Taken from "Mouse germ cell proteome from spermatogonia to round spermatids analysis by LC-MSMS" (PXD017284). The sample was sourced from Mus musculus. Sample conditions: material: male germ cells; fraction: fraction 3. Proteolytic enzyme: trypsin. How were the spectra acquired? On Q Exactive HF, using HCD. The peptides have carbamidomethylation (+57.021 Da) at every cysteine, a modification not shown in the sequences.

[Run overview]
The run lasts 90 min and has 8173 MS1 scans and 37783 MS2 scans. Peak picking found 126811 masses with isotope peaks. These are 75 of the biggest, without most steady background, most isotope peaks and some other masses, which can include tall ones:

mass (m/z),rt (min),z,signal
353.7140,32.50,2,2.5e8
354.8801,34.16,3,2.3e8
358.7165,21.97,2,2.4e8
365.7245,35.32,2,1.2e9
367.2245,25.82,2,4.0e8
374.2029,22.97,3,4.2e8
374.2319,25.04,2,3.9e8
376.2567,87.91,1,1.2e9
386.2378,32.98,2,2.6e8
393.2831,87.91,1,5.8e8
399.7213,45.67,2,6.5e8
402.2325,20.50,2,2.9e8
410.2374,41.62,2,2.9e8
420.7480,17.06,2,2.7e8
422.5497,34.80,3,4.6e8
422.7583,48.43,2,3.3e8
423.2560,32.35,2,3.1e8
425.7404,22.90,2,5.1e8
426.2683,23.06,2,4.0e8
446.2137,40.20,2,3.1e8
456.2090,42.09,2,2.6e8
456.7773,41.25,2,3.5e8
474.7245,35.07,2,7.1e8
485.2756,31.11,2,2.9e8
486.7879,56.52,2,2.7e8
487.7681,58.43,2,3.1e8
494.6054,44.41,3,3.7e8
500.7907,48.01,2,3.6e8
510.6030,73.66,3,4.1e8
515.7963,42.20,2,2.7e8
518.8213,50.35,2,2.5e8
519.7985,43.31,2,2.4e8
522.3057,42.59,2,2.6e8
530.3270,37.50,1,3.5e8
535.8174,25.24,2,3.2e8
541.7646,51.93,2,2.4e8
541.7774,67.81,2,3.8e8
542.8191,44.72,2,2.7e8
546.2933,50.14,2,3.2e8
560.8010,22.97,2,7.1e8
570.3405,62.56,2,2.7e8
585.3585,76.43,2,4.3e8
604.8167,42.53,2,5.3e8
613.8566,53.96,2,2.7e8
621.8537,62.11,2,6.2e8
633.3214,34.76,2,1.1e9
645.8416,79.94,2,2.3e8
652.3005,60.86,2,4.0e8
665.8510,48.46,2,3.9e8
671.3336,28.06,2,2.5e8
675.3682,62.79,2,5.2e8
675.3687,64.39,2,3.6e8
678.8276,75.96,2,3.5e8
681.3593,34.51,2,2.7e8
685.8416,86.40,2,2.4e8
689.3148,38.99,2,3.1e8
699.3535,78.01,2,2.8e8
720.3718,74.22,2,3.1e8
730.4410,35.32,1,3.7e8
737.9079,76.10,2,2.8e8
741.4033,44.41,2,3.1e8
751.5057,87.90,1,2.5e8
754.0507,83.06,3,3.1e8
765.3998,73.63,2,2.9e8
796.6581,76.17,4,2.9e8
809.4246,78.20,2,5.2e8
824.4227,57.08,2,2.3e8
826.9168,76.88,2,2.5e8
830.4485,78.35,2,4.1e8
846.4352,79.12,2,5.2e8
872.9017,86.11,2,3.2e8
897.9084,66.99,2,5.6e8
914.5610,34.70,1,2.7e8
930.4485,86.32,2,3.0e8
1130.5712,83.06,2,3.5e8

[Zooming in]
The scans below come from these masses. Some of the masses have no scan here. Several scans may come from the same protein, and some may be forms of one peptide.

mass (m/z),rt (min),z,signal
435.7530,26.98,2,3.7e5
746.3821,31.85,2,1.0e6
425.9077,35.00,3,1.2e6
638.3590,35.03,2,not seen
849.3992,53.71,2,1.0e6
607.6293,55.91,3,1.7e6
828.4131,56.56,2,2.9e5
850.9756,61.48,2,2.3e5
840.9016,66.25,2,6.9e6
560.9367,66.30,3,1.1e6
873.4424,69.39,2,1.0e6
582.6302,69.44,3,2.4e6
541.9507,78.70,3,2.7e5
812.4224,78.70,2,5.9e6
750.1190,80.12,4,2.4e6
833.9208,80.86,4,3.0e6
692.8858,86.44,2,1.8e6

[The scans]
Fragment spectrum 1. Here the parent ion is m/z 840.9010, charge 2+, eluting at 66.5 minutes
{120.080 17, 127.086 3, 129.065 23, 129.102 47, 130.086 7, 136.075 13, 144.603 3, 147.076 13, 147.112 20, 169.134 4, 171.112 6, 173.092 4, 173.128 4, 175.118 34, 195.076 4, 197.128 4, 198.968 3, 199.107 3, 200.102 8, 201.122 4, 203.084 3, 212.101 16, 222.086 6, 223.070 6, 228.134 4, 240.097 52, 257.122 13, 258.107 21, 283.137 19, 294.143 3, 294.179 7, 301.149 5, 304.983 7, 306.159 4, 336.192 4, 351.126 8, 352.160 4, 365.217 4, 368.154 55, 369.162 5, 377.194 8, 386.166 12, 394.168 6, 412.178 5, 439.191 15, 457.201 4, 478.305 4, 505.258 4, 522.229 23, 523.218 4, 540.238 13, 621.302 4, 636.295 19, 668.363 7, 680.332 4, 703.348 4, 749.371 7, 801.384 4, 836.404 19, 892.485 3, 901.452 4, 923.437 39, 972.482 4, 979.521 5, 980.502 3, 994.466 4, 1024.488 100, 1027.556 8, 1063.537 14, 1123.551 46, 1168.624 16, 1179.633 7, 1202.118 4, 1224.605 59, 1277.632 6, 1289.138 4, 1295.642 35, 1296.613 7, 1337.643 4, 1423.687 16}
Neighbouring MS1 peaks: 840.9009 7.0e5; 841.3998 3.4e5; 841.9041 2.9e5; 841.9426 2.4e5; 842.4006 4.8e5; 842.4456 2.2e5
Annotated peaks:
1024.49,y9
1224.61,y11
368.15,b3-H2O
240.10,b2-H2O
1123.55,y10
923.44,y8
1295.64,y12
175.12,y1
258.11,b2
836.40,y7
636.30,y5
283.14,internal QAT-H2O
1423.69,y13
439.19,b4-H2O
540.24,b5-H2O
257.12,internal QQ
386.17,b3
377.19,y3
200.10,internal QA
749.37,y6
1277.63,y12-H2O
301.15,internal QAT
173.13,internal TV-CO
505.26,y4
457.20,b4
306.16,y2
201.12,internal TV
173.09,internal AT
703.35,y13-H2O++
203.08,internal AM
Best hit: EQQATVTSSIMQAMR (near certain, 99%)

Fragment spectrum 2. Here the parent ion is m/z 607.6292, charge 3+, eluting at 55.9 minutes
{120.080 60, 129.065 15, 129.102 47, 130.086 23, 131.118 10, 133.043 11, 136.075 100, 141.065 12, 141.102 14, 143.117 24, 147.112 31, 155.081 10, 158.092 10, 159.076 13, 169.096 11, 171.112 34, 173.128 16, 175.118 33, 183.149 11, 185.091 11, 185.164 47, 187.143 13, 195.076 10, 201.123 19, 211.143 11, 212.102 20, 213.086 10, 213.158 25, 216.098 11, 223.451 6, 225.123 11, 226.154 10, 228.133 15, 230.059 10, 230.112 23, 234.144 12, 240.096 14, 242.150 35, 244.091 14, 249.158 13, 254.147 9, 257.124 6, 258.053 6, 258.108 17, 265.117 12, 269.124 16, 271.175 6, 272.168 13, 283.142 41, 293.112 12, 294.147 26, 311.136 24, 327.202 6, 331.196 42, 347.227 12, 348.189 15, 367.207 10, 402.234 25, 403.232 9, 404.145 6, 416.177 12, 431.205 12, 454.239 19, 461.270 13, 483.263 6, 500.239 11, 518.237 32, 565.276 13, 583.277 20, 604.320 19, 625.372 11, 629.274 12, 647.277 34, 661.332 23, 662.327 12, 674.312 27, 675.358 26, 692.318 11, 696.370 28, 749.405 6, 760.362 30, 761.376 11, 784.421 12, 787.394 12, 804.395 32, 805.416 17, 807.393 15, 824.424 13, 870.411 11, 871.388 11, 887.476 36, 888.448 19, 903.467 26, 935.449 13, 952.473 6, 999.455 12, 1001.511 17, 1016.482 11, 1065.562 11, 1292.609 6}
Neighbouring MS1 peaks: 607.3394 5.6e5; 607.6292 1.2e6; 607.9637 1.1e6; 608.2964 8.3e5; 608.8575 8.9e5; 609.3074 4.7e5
Annotated peaks:
136.08,Y immonium
129.10,y1-H2O
647.28,y5
171.11,b2
518.24,y4
147.11,y1
760.36,y6
674.31,b6-H2O
294.15,y2
143.12,a2
130.09,y1-NH3
583.28,y5-CH4SO
454.24,y4-CH4SO
824.42,y7-CH4SO
416.18,internal GTQE
431.21,y3
629.27,y5-H2O
999.46,y8-NH3
787.39,b7-H2O
870.41,y7-H2O
1065.56,y9-CH4SO
692.32,b6
1016.48,y8
871.39,y7-NH3
367.21,y3-CH4SO
254.15,b3-H2O
952.47,y8-CH4SO
Best hit: LGTQEYLQQLESHM[Oxidation]K (near certain, 99%)

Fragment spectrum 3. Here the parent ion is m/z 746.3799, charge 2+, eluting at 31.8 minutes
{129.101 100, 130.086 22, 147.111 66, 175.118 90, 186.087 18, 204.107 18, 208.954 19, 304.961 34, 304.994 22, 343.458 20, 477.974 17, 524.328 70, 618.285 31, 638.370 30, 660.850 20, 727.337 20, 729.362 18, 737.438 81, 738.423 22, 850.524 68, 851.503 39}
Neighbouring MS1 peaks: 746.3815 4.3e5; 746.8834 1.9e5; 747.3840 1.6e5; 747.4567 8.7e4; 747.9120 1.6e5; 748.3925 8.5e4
Annotated peaks: no assignments
Best hit: no confident match

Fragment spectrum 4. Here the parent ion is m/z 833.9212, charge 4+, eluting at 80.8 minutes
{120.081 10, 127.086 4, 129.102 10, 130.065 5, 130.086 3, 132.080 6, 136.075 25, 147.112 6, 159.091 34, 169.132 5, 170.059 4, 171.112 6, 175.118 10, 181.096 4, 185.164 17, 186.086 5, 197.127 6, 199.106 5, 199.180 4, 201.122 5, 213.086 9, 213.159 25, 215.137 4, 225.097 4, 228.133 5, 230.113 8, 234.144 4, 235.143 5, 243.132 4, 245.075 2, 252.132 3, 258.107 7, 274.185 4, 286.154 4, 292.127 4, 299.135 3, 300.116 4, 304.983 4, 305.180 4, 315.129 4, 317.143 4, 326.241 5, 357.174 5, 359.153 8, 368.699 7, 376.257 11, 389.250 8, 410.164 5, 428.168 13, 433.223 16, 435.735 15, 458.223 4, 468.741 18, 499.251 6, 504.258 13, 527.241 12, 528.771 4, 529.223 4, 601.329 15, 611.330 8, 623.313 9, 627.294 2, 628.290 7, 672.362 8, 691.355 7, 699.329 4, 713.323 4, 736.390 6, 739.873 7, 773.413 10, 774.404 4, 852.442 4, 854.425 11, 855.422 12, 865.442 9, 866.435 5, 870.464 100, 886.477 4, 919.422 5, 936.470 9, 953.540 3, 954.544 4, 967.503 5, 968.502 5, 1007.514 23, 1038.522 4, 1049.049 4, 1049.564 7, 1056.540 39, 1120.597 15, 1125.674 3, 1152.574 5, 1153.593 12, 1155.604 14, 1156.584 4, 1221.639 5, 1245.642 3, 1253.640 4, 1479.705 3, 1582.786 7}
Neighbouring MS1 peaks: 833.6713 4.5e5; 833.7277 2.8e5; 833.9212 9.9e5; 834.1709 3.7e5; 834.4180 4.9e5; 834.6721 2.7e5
Annotated peaks:
870.46,y8
1056.54,y9
159.09,W immonium
1007.51,b10
468.74,b9++
433.22,b8++
1120.60,b11
601.33,y5
435.74,y8++
1155.60,y10
504.26,b10++
527.24,internal PDSQV
773.41,y7
175.12,y1
213.09,internal PD
865.44,b8
936.47,b9
623.31,b6
611.33,b12++
389.25,y3
230.11,internal TQ
672.36,y6
359.15,internal TQE
258.11,internal QE
739.87,b14++
1582.79,y14
368.70,b7++
171.11,internal VA
197.13,internal LT-H2O
736.39,b7
1221.64,b12
866.44,b17-H2O++
199.11,internal TP
357.17,internal QEV
201.12,internal SL
228.13,internal QV
225.10,b2
528.77,y9++
215.14,internal LT
243.13,internal LE
713.32,internal PDSQVW
300.12,internal PDS
852.44,y8-H2O
286.15,internal VW
458.22,internal TQEV
1038.52,y9-H2O
181.10,internal TP-H2O
Best hit: HSTPSLLEAALTQEVATPDSQVWPTAPDITR picked at isotope +1 (near certain, 99%)

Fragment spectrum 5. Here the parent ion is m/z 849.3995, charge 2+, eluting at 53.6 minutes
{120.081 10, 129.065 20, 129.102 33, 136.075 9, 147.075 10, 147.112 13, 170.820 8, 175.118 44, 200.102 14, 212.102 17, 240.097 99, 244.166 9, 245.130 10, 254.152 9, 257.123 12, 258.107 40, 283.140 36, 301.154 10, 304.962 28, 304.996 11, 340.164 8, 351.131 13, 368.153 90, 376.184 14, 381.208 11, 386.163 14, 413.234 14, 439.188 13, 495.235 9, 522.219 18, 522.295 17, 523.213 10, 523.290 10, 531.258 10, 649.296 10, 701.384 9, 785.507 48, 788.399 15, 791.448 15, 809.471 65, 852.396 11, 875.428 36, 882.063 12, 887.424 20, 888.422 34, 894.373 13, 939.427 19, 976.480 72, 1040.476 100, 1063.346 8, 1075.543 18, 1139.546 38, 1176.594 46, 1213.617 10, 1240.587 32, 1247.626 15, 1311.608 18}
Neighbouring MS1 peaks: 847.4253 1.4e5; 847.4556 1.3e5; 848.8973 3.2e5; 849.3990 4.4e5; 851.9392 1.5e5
Annotated peaks:
1040.48,y9
240.10,b2-H2O
368.15,b3-H2O
976.48,y9-CH4SO
1176.59,y11-CH4SO
175.12,y1
258.11,b2
1139.55,y10
875.43,y8-CH4SO
1240.59,y11
939.43,y8
1311.61,y12
1075.54,y10-CH4SO
788.40,y7-CH4SO
1247.63,y12-CH4SO
386.16,b3
439.19,b4-H2O
852.40,y7
Best hit: EQQATVTSSIM[Oxidation]QAMR picked at isotope +1 (likely, 80%); alternatively EQQATVTSSIMQAM[Oxidation]R picked at isotope +1 (long shot, 20%)
Positional isomers that this scan does not fully resolve.

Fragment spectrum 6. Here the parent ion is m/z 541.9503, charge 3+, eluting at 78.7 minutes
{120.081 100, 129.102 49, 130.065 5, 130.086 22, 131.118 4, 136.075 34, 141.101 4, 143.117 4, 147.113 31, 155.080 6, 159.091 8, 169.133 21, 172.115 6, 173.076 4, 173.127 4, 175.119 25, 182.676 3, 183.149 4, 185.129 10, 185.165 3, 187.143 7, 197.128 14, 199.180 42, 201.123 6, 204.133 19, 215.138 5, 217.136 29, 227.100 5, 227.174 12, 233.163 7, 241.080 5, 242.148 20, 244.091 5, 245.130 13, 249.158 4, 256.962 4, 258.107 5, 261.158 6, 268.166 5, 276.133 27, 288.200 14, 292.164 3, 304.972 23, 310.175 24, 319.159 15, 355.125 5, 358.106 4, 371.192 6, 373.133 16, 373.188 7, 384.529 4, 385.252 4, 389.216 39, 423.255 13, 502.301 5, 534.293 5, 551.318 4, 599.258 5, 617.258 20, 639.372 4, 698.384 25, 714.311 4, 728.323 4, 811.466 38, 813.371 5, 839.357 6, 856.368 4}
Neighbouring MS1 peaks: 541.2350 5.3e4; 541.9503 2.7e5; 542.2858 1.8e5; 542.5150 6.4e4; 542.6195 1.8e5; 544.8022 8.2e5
Annotated peaks:
120.08,F immonium
129.10,y1-H2O
389.22,internal LFQ
811.47,y6
136.08,Y immonium
147.11,y1
217.14,a2
276.13,internal FQ
698.38,y5
310.18,y2
130.09,y1-NH3
169.13,internal PV-CO
242.15,internal LQ
617.26,b5
373.13,internal QED
197.13,internal PV
423.26,y3
245.13,b2
233.16,internal LF-CO
373.19,b3
371.19,internal LQE
261.16,internal LF
502.30,internal LFQL
534.29,y4-NH3
355.13,internal QED-H2O
258.11,internal QE
813.37,b7
551.32,y4
714.31,b6
292.16,y2-H2O
Best hit: MLQEDPVLFQLYK (near certain, 99%)

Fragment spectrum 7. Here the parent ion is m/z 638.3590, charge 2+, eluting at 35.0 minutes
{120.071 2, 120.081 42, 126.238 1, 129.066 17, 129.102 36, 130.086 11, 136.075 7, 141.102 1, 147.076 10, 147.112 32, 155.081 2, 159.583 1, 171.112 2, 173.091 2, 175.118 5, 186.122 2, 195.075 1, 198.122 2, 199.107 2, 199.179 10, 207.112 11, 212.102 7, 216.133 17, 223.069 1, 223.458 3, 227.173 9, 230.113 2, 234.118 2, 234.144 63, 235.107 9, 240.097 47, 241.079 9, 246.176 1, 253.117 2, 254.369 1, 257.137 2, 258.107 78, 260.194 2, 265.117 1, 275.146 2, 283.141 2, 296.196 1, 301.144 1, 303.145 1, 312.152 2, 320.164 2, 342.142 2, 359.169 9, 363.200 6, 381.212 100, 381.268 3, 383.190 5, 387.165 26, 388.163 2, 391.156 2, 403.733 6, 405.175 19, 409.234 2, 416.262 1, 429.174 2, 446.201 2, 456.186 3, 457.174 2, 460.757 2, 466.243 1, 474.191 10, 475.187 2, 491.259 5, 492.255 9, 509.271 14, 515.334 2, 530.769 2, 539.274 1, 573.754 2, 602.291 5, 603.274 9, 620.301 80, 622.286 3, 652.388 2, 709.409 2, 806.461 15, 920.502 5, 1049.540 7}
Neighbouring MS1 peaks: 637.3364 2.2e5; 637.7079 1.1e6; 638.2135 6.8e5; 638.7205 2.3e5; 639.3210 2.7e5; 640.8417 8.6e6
Annotated peaks:
806.46,y7
199.18,a2
227.17,b2
1049.54,y9
403.73,y7++
175.12,y1
920.50,y8
652.39,y5
709.41,y6
460.76,y8++
515.33,y4
416.26,y3
Best hit: ILENPGHVQLR (very likely, 90%)

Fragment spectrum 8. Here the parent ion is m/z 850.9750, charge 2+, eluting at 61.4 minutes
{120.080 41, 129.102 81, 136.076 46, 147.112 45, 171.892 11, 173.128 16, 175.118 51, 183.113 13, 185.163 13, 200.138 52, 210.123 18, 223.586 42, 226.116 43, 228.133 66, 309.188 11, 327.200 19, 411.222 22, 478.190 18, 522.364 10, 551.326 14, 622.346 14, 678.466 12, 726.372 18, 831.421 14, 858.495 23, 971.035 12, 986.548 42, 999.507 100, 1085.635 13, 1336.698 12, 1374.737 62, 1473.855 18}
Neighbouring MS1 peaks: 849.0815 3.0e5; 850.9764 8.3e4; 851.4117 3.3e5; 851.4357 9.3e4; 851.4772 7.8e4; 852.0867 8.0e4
Annotated peaks:
228.13,b2
1374.74,y13
200.14,a2
175.12,y1
986.55,y9
858.50,y8
411.22,b4-NH3
327.20,b3
1473.86,y14
210.12,b2-H2O
1085.64,y10
309.19,b3-H2O
Best hit: QVVTSTVQGETLLAVR (very likely, 90%)

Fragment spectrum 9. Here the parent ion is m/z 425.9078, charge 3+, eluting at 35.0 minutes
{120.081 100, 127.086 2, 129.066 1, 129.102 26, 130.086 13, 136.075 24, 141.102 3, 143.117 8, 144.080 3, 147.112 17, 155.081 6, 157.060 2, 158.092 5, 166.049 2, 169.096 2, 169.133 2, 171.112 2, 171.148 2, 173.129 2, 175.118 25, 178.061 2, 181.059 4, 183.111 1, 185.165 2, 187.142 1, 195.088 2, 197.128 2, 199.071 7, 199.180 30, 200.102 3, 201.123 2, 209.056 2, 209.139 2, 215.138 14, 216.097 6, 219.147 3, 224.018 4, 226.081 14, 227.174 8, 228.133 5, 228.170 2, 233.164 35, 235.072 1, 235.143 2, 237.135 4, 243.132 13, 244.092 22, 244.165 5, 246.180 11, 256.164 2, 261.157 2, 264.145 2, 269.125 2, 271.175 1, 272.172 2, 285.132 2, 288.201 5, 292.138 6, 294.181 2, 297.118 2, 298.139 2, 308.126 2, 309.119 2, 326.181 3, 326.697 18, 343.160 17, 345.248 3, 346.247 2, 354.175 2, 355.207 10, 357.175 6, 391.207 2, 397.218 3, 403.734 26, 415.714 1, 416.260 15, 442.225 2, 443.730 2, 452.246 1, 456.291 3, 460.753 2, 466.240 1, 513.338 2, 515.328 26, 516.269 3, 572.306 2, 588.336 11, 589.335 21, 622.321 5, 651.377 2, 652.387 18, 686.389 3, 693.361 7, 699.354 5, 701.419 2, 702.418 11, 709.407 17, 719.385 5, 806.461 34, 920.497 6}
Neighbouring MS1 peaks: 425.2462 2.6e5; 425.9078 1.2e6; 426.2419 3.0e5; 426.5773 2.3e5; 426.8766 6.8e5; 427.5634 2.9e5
The same neutral mass as scan 7, at another charge and at about the same time. Recurring here: scan 7's y3, y4, y5, y6, y7, y7++, y8 and y8++.
Annotated peaks:
806.46,y7
199.18,a2
515.33,y4
403.73,y7++
175.12,y1
652.39,y5
326.70,y5++
709.41,y6
416.26,y3
355.21,y6++
227.17,b2
920.50,y8
357.18,internal LEN
292.14,internal PGH
158.09,y1-NH3
288.20,y2
516.27,y9-H2O++
391.21,internal PGHV
269.13,internal NPG
460.75,y8++
452.25,b4-H2O
271.18,y2-NH3
Best hit: ILENPGHVQLR (near certain, 99%)

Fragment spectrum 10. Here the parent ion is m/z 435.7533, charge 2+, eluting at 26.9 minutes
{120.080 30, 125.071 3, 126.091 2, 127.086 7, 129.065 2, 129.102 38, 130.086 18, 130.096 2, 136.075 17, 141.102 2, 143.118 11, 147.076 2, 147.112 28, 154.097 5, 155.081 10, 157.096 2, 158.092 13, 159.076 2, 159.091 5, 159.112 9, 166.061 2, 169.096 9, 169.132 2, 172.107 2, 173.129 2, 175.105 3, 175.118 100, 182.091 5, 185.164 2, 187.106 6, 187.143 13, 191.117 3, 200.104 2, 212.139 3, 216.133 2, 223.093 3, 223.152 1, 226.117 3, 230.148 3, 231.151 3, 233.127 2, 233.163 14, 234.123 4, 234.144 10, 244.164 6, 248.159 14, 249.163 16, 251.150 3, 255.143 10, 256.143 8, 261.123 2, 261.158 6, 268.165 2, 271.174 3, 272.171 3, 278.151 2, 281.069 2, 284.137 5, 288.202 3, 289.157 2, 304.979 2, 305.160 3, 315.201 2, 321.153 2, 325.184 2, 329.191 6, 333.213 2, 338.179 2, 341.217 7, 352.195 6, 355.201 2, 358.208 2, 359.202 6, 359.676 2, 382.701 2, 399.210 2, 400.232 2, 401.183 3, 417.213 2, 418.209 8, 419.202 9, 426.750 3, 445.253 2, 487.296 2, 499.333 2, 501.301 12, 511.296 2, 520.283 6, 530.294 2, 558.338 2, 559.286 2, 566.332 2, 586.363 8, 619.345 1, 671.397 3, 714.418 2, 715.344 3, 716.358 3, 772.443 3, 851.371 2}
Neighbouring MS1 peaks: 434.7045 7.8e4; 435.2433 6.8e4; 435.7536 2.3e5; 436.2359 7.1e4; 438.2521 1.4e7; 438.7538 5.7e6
Annotated peaks:
129.10,y1-H2O
147.11,y1
130.09,y1-NH3
501.30,y5
234.14,y2
520.28,b6-H2O
352.20,b4-H2O
182.09,b2-H2O
671.40,y7
426.75,precursor-H2O++
333.21,y3
315.20,y3-H2O
216.13,y2-H2O
200.10,b2
172.11,a2
619.35,b7-H2O
Best hit: QAGLPAVSK (near certain, 98%)

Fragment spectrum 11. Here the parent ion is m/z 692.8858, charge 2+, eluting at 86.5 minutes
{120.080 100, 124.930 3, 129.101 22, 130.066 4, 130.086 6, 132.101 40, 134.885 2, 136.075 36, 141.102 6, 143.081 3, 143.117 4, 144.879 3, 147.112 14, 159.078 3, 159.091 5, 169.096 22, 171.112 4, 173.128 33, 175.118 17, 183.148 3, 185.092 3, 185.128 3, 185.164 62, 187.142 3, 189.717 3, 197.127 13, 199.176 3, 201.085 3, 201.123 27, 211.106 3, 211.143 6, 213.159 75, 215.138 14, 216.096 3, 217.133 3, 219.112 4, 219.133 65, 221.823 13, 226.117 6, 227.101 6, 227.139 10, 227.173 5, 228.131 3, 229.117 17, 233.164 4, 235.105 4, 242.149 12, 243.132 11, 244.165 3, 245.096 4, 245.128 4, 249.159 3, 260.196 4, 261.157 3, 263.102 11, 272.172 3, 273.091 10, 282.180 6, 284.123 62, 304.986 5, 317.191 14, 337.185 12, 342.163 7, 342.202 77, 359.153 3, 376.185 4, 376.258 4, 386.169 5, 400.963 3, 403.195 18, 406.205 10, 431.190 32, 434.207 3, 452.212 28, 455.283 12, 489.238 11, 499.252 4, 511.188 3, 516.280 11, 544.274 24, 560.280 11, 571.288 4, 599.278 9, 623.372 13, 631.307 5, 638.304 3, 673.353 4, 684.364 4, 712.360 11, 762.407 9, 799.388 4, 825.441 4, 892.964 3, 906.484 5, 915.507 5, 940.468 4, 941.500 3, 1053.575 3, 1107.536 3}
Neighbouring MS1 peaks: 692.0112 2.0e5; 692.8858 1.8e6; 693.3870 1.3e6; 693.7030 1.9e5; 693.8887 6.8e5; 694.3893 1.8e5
Annotated peaks:
120.08,F immonium
342.20,b3
213.16,b2
219.13,y2
185.16,a2
284.12,internal PAD
132.10,y1
431.19,internal PADF
452.21,internal PAPAD
201.12,y2-H2O
544.27,internal PADFL
169.10,internal PA
229.12,internal VE
215.14,internal EL-CO
623.37,b6
455.28,b4
337.19,internal PAPA
243.13,internal EL
263.10,internal DF
599.28,internal PAPADF
762.41,y7
211.14,internal LP
282.18,internal LPA
141.10,internal PA-CO
906.48,b9
631.31,internal PADFLS
235.11,internal DF-CO
684.36,precursor-NH3++
233.16,internal FL-CO
376.19,internal DFL
183.15,internal LP-CO
261.16,internal FL
1053.58,b10
211.11,internal VE-H2O
Best hit: IVELPAPADFLSL (near certain, 99%)

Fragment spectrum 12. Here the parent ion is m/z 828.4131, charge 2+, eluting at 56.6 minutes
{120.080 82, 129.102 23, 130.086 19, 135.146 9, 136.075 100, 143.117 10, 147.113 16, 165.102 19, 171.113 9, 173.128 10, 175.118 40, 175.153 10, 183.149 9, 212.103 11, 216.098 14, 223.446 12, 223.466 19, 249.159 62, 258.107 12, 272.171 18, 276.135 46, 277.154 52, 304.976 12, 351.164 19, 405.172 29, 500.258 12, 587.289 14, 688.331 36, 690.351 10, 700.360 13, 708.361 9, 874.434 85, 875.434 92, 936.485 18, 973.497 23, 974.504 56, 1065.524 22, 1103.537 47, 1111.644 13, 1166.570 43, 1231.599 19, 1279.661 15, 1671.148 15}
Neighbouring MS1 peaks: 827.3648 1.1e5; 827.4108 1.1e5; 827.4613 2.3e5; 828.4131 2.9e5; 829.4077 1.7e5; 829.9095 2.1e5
Annotated peaks:
136.08,Y immonium
875.43,y9 iso1
874.43,y9
120.08,F immonium
249.16,a2
974.50,y10 iso1
277.15,b2
276.14,internal FQ
175.12,y1
688.33,y7
405.17,internal FQE
973.50,y10
272.17,y2
587.29,y6
258.11,internal QE
500.26,y5
212.10,internal NP
Best hit: LYFQEVSVTSGGNPR picked at isotope +2 (near certain, 98%)

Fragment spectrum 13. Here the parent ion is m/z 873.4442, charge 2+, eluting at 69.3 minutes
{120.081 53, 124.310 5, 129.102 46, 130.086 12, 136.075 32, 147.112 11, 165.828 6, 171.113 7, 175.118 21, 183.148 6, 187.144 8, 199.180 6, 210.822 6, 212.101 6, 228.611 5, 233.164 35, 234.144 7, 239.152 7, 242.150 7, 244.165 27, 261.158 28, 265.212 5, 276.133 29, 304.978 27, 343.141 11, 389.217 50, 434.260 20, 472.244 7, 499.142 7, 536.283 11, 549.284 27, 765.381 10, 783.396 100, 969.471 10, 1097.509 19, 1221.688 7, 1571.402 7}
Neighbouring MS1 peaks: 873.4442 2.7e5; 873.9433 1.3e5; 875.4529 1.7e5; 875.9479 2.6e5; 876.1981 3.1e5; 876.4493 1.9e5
Annotated peaks:
783.40,y7
120.08,F immonium
389.22,b3
129.10,y1-H2O
233.16,a2
276.13,internal FQ
261.16,b2
549.28,y5
434.26,y4
1097.51,y10
130.09,y1-NH3
147.11,y1
536.28,b4
765.38,y7-H2O
969.47,y9
234.14,y2
242.15,internal LQ
Best hit: LFQFLQADPHN[Deamidated]SLSK (near certain, 99%)

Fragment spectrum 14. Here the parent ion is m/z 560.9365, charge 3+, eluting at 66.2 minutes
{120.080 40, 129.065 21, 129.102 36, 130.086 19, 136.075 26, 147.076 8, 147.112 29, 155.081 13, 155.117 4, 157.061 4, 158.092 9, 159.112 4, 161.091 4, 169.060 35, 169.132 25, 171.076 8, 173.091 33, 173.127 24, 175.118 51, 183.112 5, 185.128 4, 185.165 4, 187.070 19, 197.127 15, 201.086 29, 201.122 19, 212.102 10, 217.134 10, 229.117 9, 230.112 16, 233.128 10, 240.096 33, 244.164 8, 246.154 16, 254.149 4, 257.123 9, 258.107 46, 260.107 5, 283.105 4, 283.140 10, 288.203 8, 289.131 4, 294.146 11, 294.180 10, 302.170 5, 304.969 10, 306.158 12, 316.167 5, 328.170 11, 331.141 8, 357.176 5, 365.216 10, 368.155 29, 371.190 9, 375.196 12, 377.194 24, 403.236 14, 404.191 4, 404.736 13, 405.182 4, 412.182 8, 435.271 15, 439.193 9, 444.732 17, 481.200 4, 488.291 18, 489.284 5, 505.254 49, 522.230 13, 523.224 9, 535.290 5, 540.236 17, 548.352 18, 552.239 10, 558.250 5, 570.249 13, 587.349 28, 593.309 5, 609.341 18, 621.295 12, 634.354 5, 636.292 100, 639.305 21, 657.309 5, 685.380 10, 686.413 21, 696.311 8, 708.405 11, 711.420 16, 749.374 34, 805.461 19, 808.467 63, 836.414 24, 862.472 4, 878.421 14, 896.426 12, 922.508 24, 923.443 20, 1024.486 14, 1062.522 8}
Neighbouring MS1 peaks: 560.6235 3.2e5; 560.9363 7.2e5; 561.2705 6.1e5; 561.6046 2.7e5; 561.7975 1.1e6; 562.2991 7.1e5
Same neutral mass as scan 1, at another charge and at about the same time. Recurring here: that scan's y2, y3, y4, y5, y6, y7, y8 and y9.
Annotated peaks:
636.29,y5
175.12,y1
505.25,y4
258.11,b2
749.37,y6
240.10,b2-H2O
368.16,b3-H2O
836.41,y7
377.19,y3
639.31,b6-H2O
923.44,y8
540.24,b5-H2O
230.11,a2
1024.49,y9
375.20,y6++
306.16,y2
439.19,b4-H2O
158.09,y1-NH3
331.14,internal MQA
657.31,b6
302.17,internal TVT
558.25,b5
289.13,y2-NH3
Best hit: EQQATVTSSIMQAMR (near certain, 99%)
Another precursor seems to contribute: EGKDASLSSPVMLAFK (3+, m/z 560.62): y1 147.11, b2 187.07, y2 294.18, y3 365.22, y5 609.34, y6 708.41, y7 805.46

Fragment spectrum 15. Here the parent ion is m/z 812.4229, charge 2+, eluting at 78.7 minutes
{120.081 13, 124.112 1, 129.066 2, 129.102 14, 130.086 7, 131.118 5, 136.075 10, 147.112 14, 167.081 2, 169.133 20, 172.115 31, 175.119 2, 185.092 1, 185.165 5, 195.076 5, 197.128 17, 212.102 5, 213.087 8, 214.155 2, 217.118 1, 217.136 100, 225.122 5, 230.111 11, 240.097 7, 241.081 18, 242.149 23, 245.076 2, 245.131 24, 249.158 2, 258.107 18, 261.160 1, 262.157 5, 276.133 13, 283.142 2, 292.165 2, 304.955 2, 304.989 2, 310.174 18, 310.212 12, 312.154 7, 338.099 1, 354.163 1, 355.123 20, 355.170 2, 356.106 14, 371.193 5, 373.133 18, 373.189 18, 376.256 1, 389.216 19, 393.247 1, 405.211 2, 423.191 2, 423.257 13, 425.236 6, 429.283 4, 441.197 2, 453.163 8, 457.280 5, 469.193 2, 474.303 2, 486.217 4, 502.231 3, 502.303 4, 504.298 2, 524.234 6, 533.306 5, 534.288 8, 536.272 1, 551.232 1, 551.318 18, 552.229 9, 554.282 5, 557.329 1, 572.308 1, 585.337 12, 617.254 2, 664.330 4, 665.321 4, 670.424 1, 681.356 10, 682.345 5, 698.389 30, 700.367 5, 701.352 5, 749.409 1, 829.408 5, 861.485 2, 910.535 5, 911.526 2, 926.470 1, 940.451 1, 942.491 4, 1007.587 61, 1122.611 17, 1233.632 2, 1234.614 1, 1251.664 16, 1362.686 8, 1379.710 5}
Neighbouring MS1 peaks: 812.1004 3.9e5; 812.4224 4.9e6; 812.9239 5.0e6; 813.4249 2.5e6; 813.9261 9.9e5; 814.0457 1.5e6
Same neutral mass as scan 6, in a different charge state and at about the same time. The peaks in common include that scan's b2, b3, b5, y1, y2, y3, y4 and y5.
Annotated peaks:
217.14,a2
1007.59,y8
698.39,y5
245.13,b2
242.15,internal LQ
169.13,internal PV-CO
355.12,internal QED-H2O
389.22,internal LFQ
258.11,internal QE
551.32,y4
310.17,y2
373.19,b3
373.13,internal QED
1122.61,y9
197.13,internal PV
1251.66,y10
129.10,y1-H2O
147.11,y1
423.26,y3
276.13,internal FQ
120.08,F immonium
585.34,internal PVLFQ
310.21,internal PVL
230.11,internal QE-CO
136.08,Y immonium
681.36,y5-NH3
534.29,y4-NH3
213.09,internal DP
1362.69,y11-NH3
130.09,y1-NH3
240.10,internal QE-H2O
312.15,internal DPV
425.24,internal DPVL
457.28,internal PVLF
371.19,internal LQE
910.54,y7
1379.71,y11
533.31,y4-H2O
502.30,internal LFQL
486.22,internal LQED
502.23,b4
504.30,y8++
214.16,internal LQ-CO
617.25,b5
245.08,internal ED
292.17,y2-H2O
405.21,internal QLY
1233.63,y10-H2O
441.20,internal EDPV
185.09,internal DP-CO
261.16,internal LF
926.47,b8
1234.61,y10-NH3
Best hit: MLQEDPVLFQLYK (near certain, 99%)

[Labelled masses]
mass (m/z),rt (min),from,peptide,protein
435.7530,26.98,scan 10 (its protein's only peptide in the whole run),QAGLPAVSK,Tcaf2 (rests on one peptide)
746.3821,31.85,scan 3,not assigned,-
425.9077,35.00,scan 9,ILENPGHVQLR,Taf1c
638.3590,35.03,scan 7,ILENPGHVQLR,Taf1c
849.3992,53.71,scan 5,EQQATVTSSIM[Oxidation]QAMR picked at isotope +1 (site uncertain),Edc4
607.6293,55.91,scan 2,LGTQEYLQQLESHM[Oxidation]K,Edc4
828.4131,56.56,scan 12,LYFQEVSVTSGGNPR picked at isotope +2,Taf1c
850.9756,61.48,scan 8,QVVTSTVQGETLLAVR,Taf1c
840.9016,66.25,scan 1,EQQATVTSSIMQAMR,Edc4
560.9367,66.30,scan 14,EQQATVTSSIMQAMR,Edc4
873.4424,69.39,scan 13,LFQFLQADPHN[Deamidated]SLSK,Edc4
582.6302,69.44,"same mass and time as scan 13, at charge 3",LFQFLQADPHN[Deamidated]SLSK,Edc4
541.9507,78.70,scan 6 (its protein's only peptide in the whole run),MLQEDPVLFQLYK,Gtf2h1 (rests on one peptide)
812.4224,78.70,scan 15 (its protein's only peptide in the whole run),MLQEDPVLFQLYK,Gtf2h1 (rests on one peptide)
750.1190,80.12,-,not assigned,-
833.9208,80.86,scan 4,HSTPSLLEAALTQEVATPDSQVWPTAPDITR picked at isotope +1,Edc4
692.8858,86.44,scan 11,IVELPAPADFLSL,Edc4

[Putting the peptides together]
- Scans 1, 2, 4, 5, 11, 13 and 14: 5 peptides of Enhancer of mRNA-decapping protein 4 (Edc4, Q3UJB9). These scans cover residues 572-584, 810-840, 1148-1162, 1238-1252 and 1374-1388 of its 1406 residues.
- Scans 7, 8, 9 and 12: 3 peptides of TATA box-binding protein-associated factor RNA polymerase I subunit C (Taf1c, Q6PDZ2). These scans cover residues 241-266 and 271-286 of its 836 residues.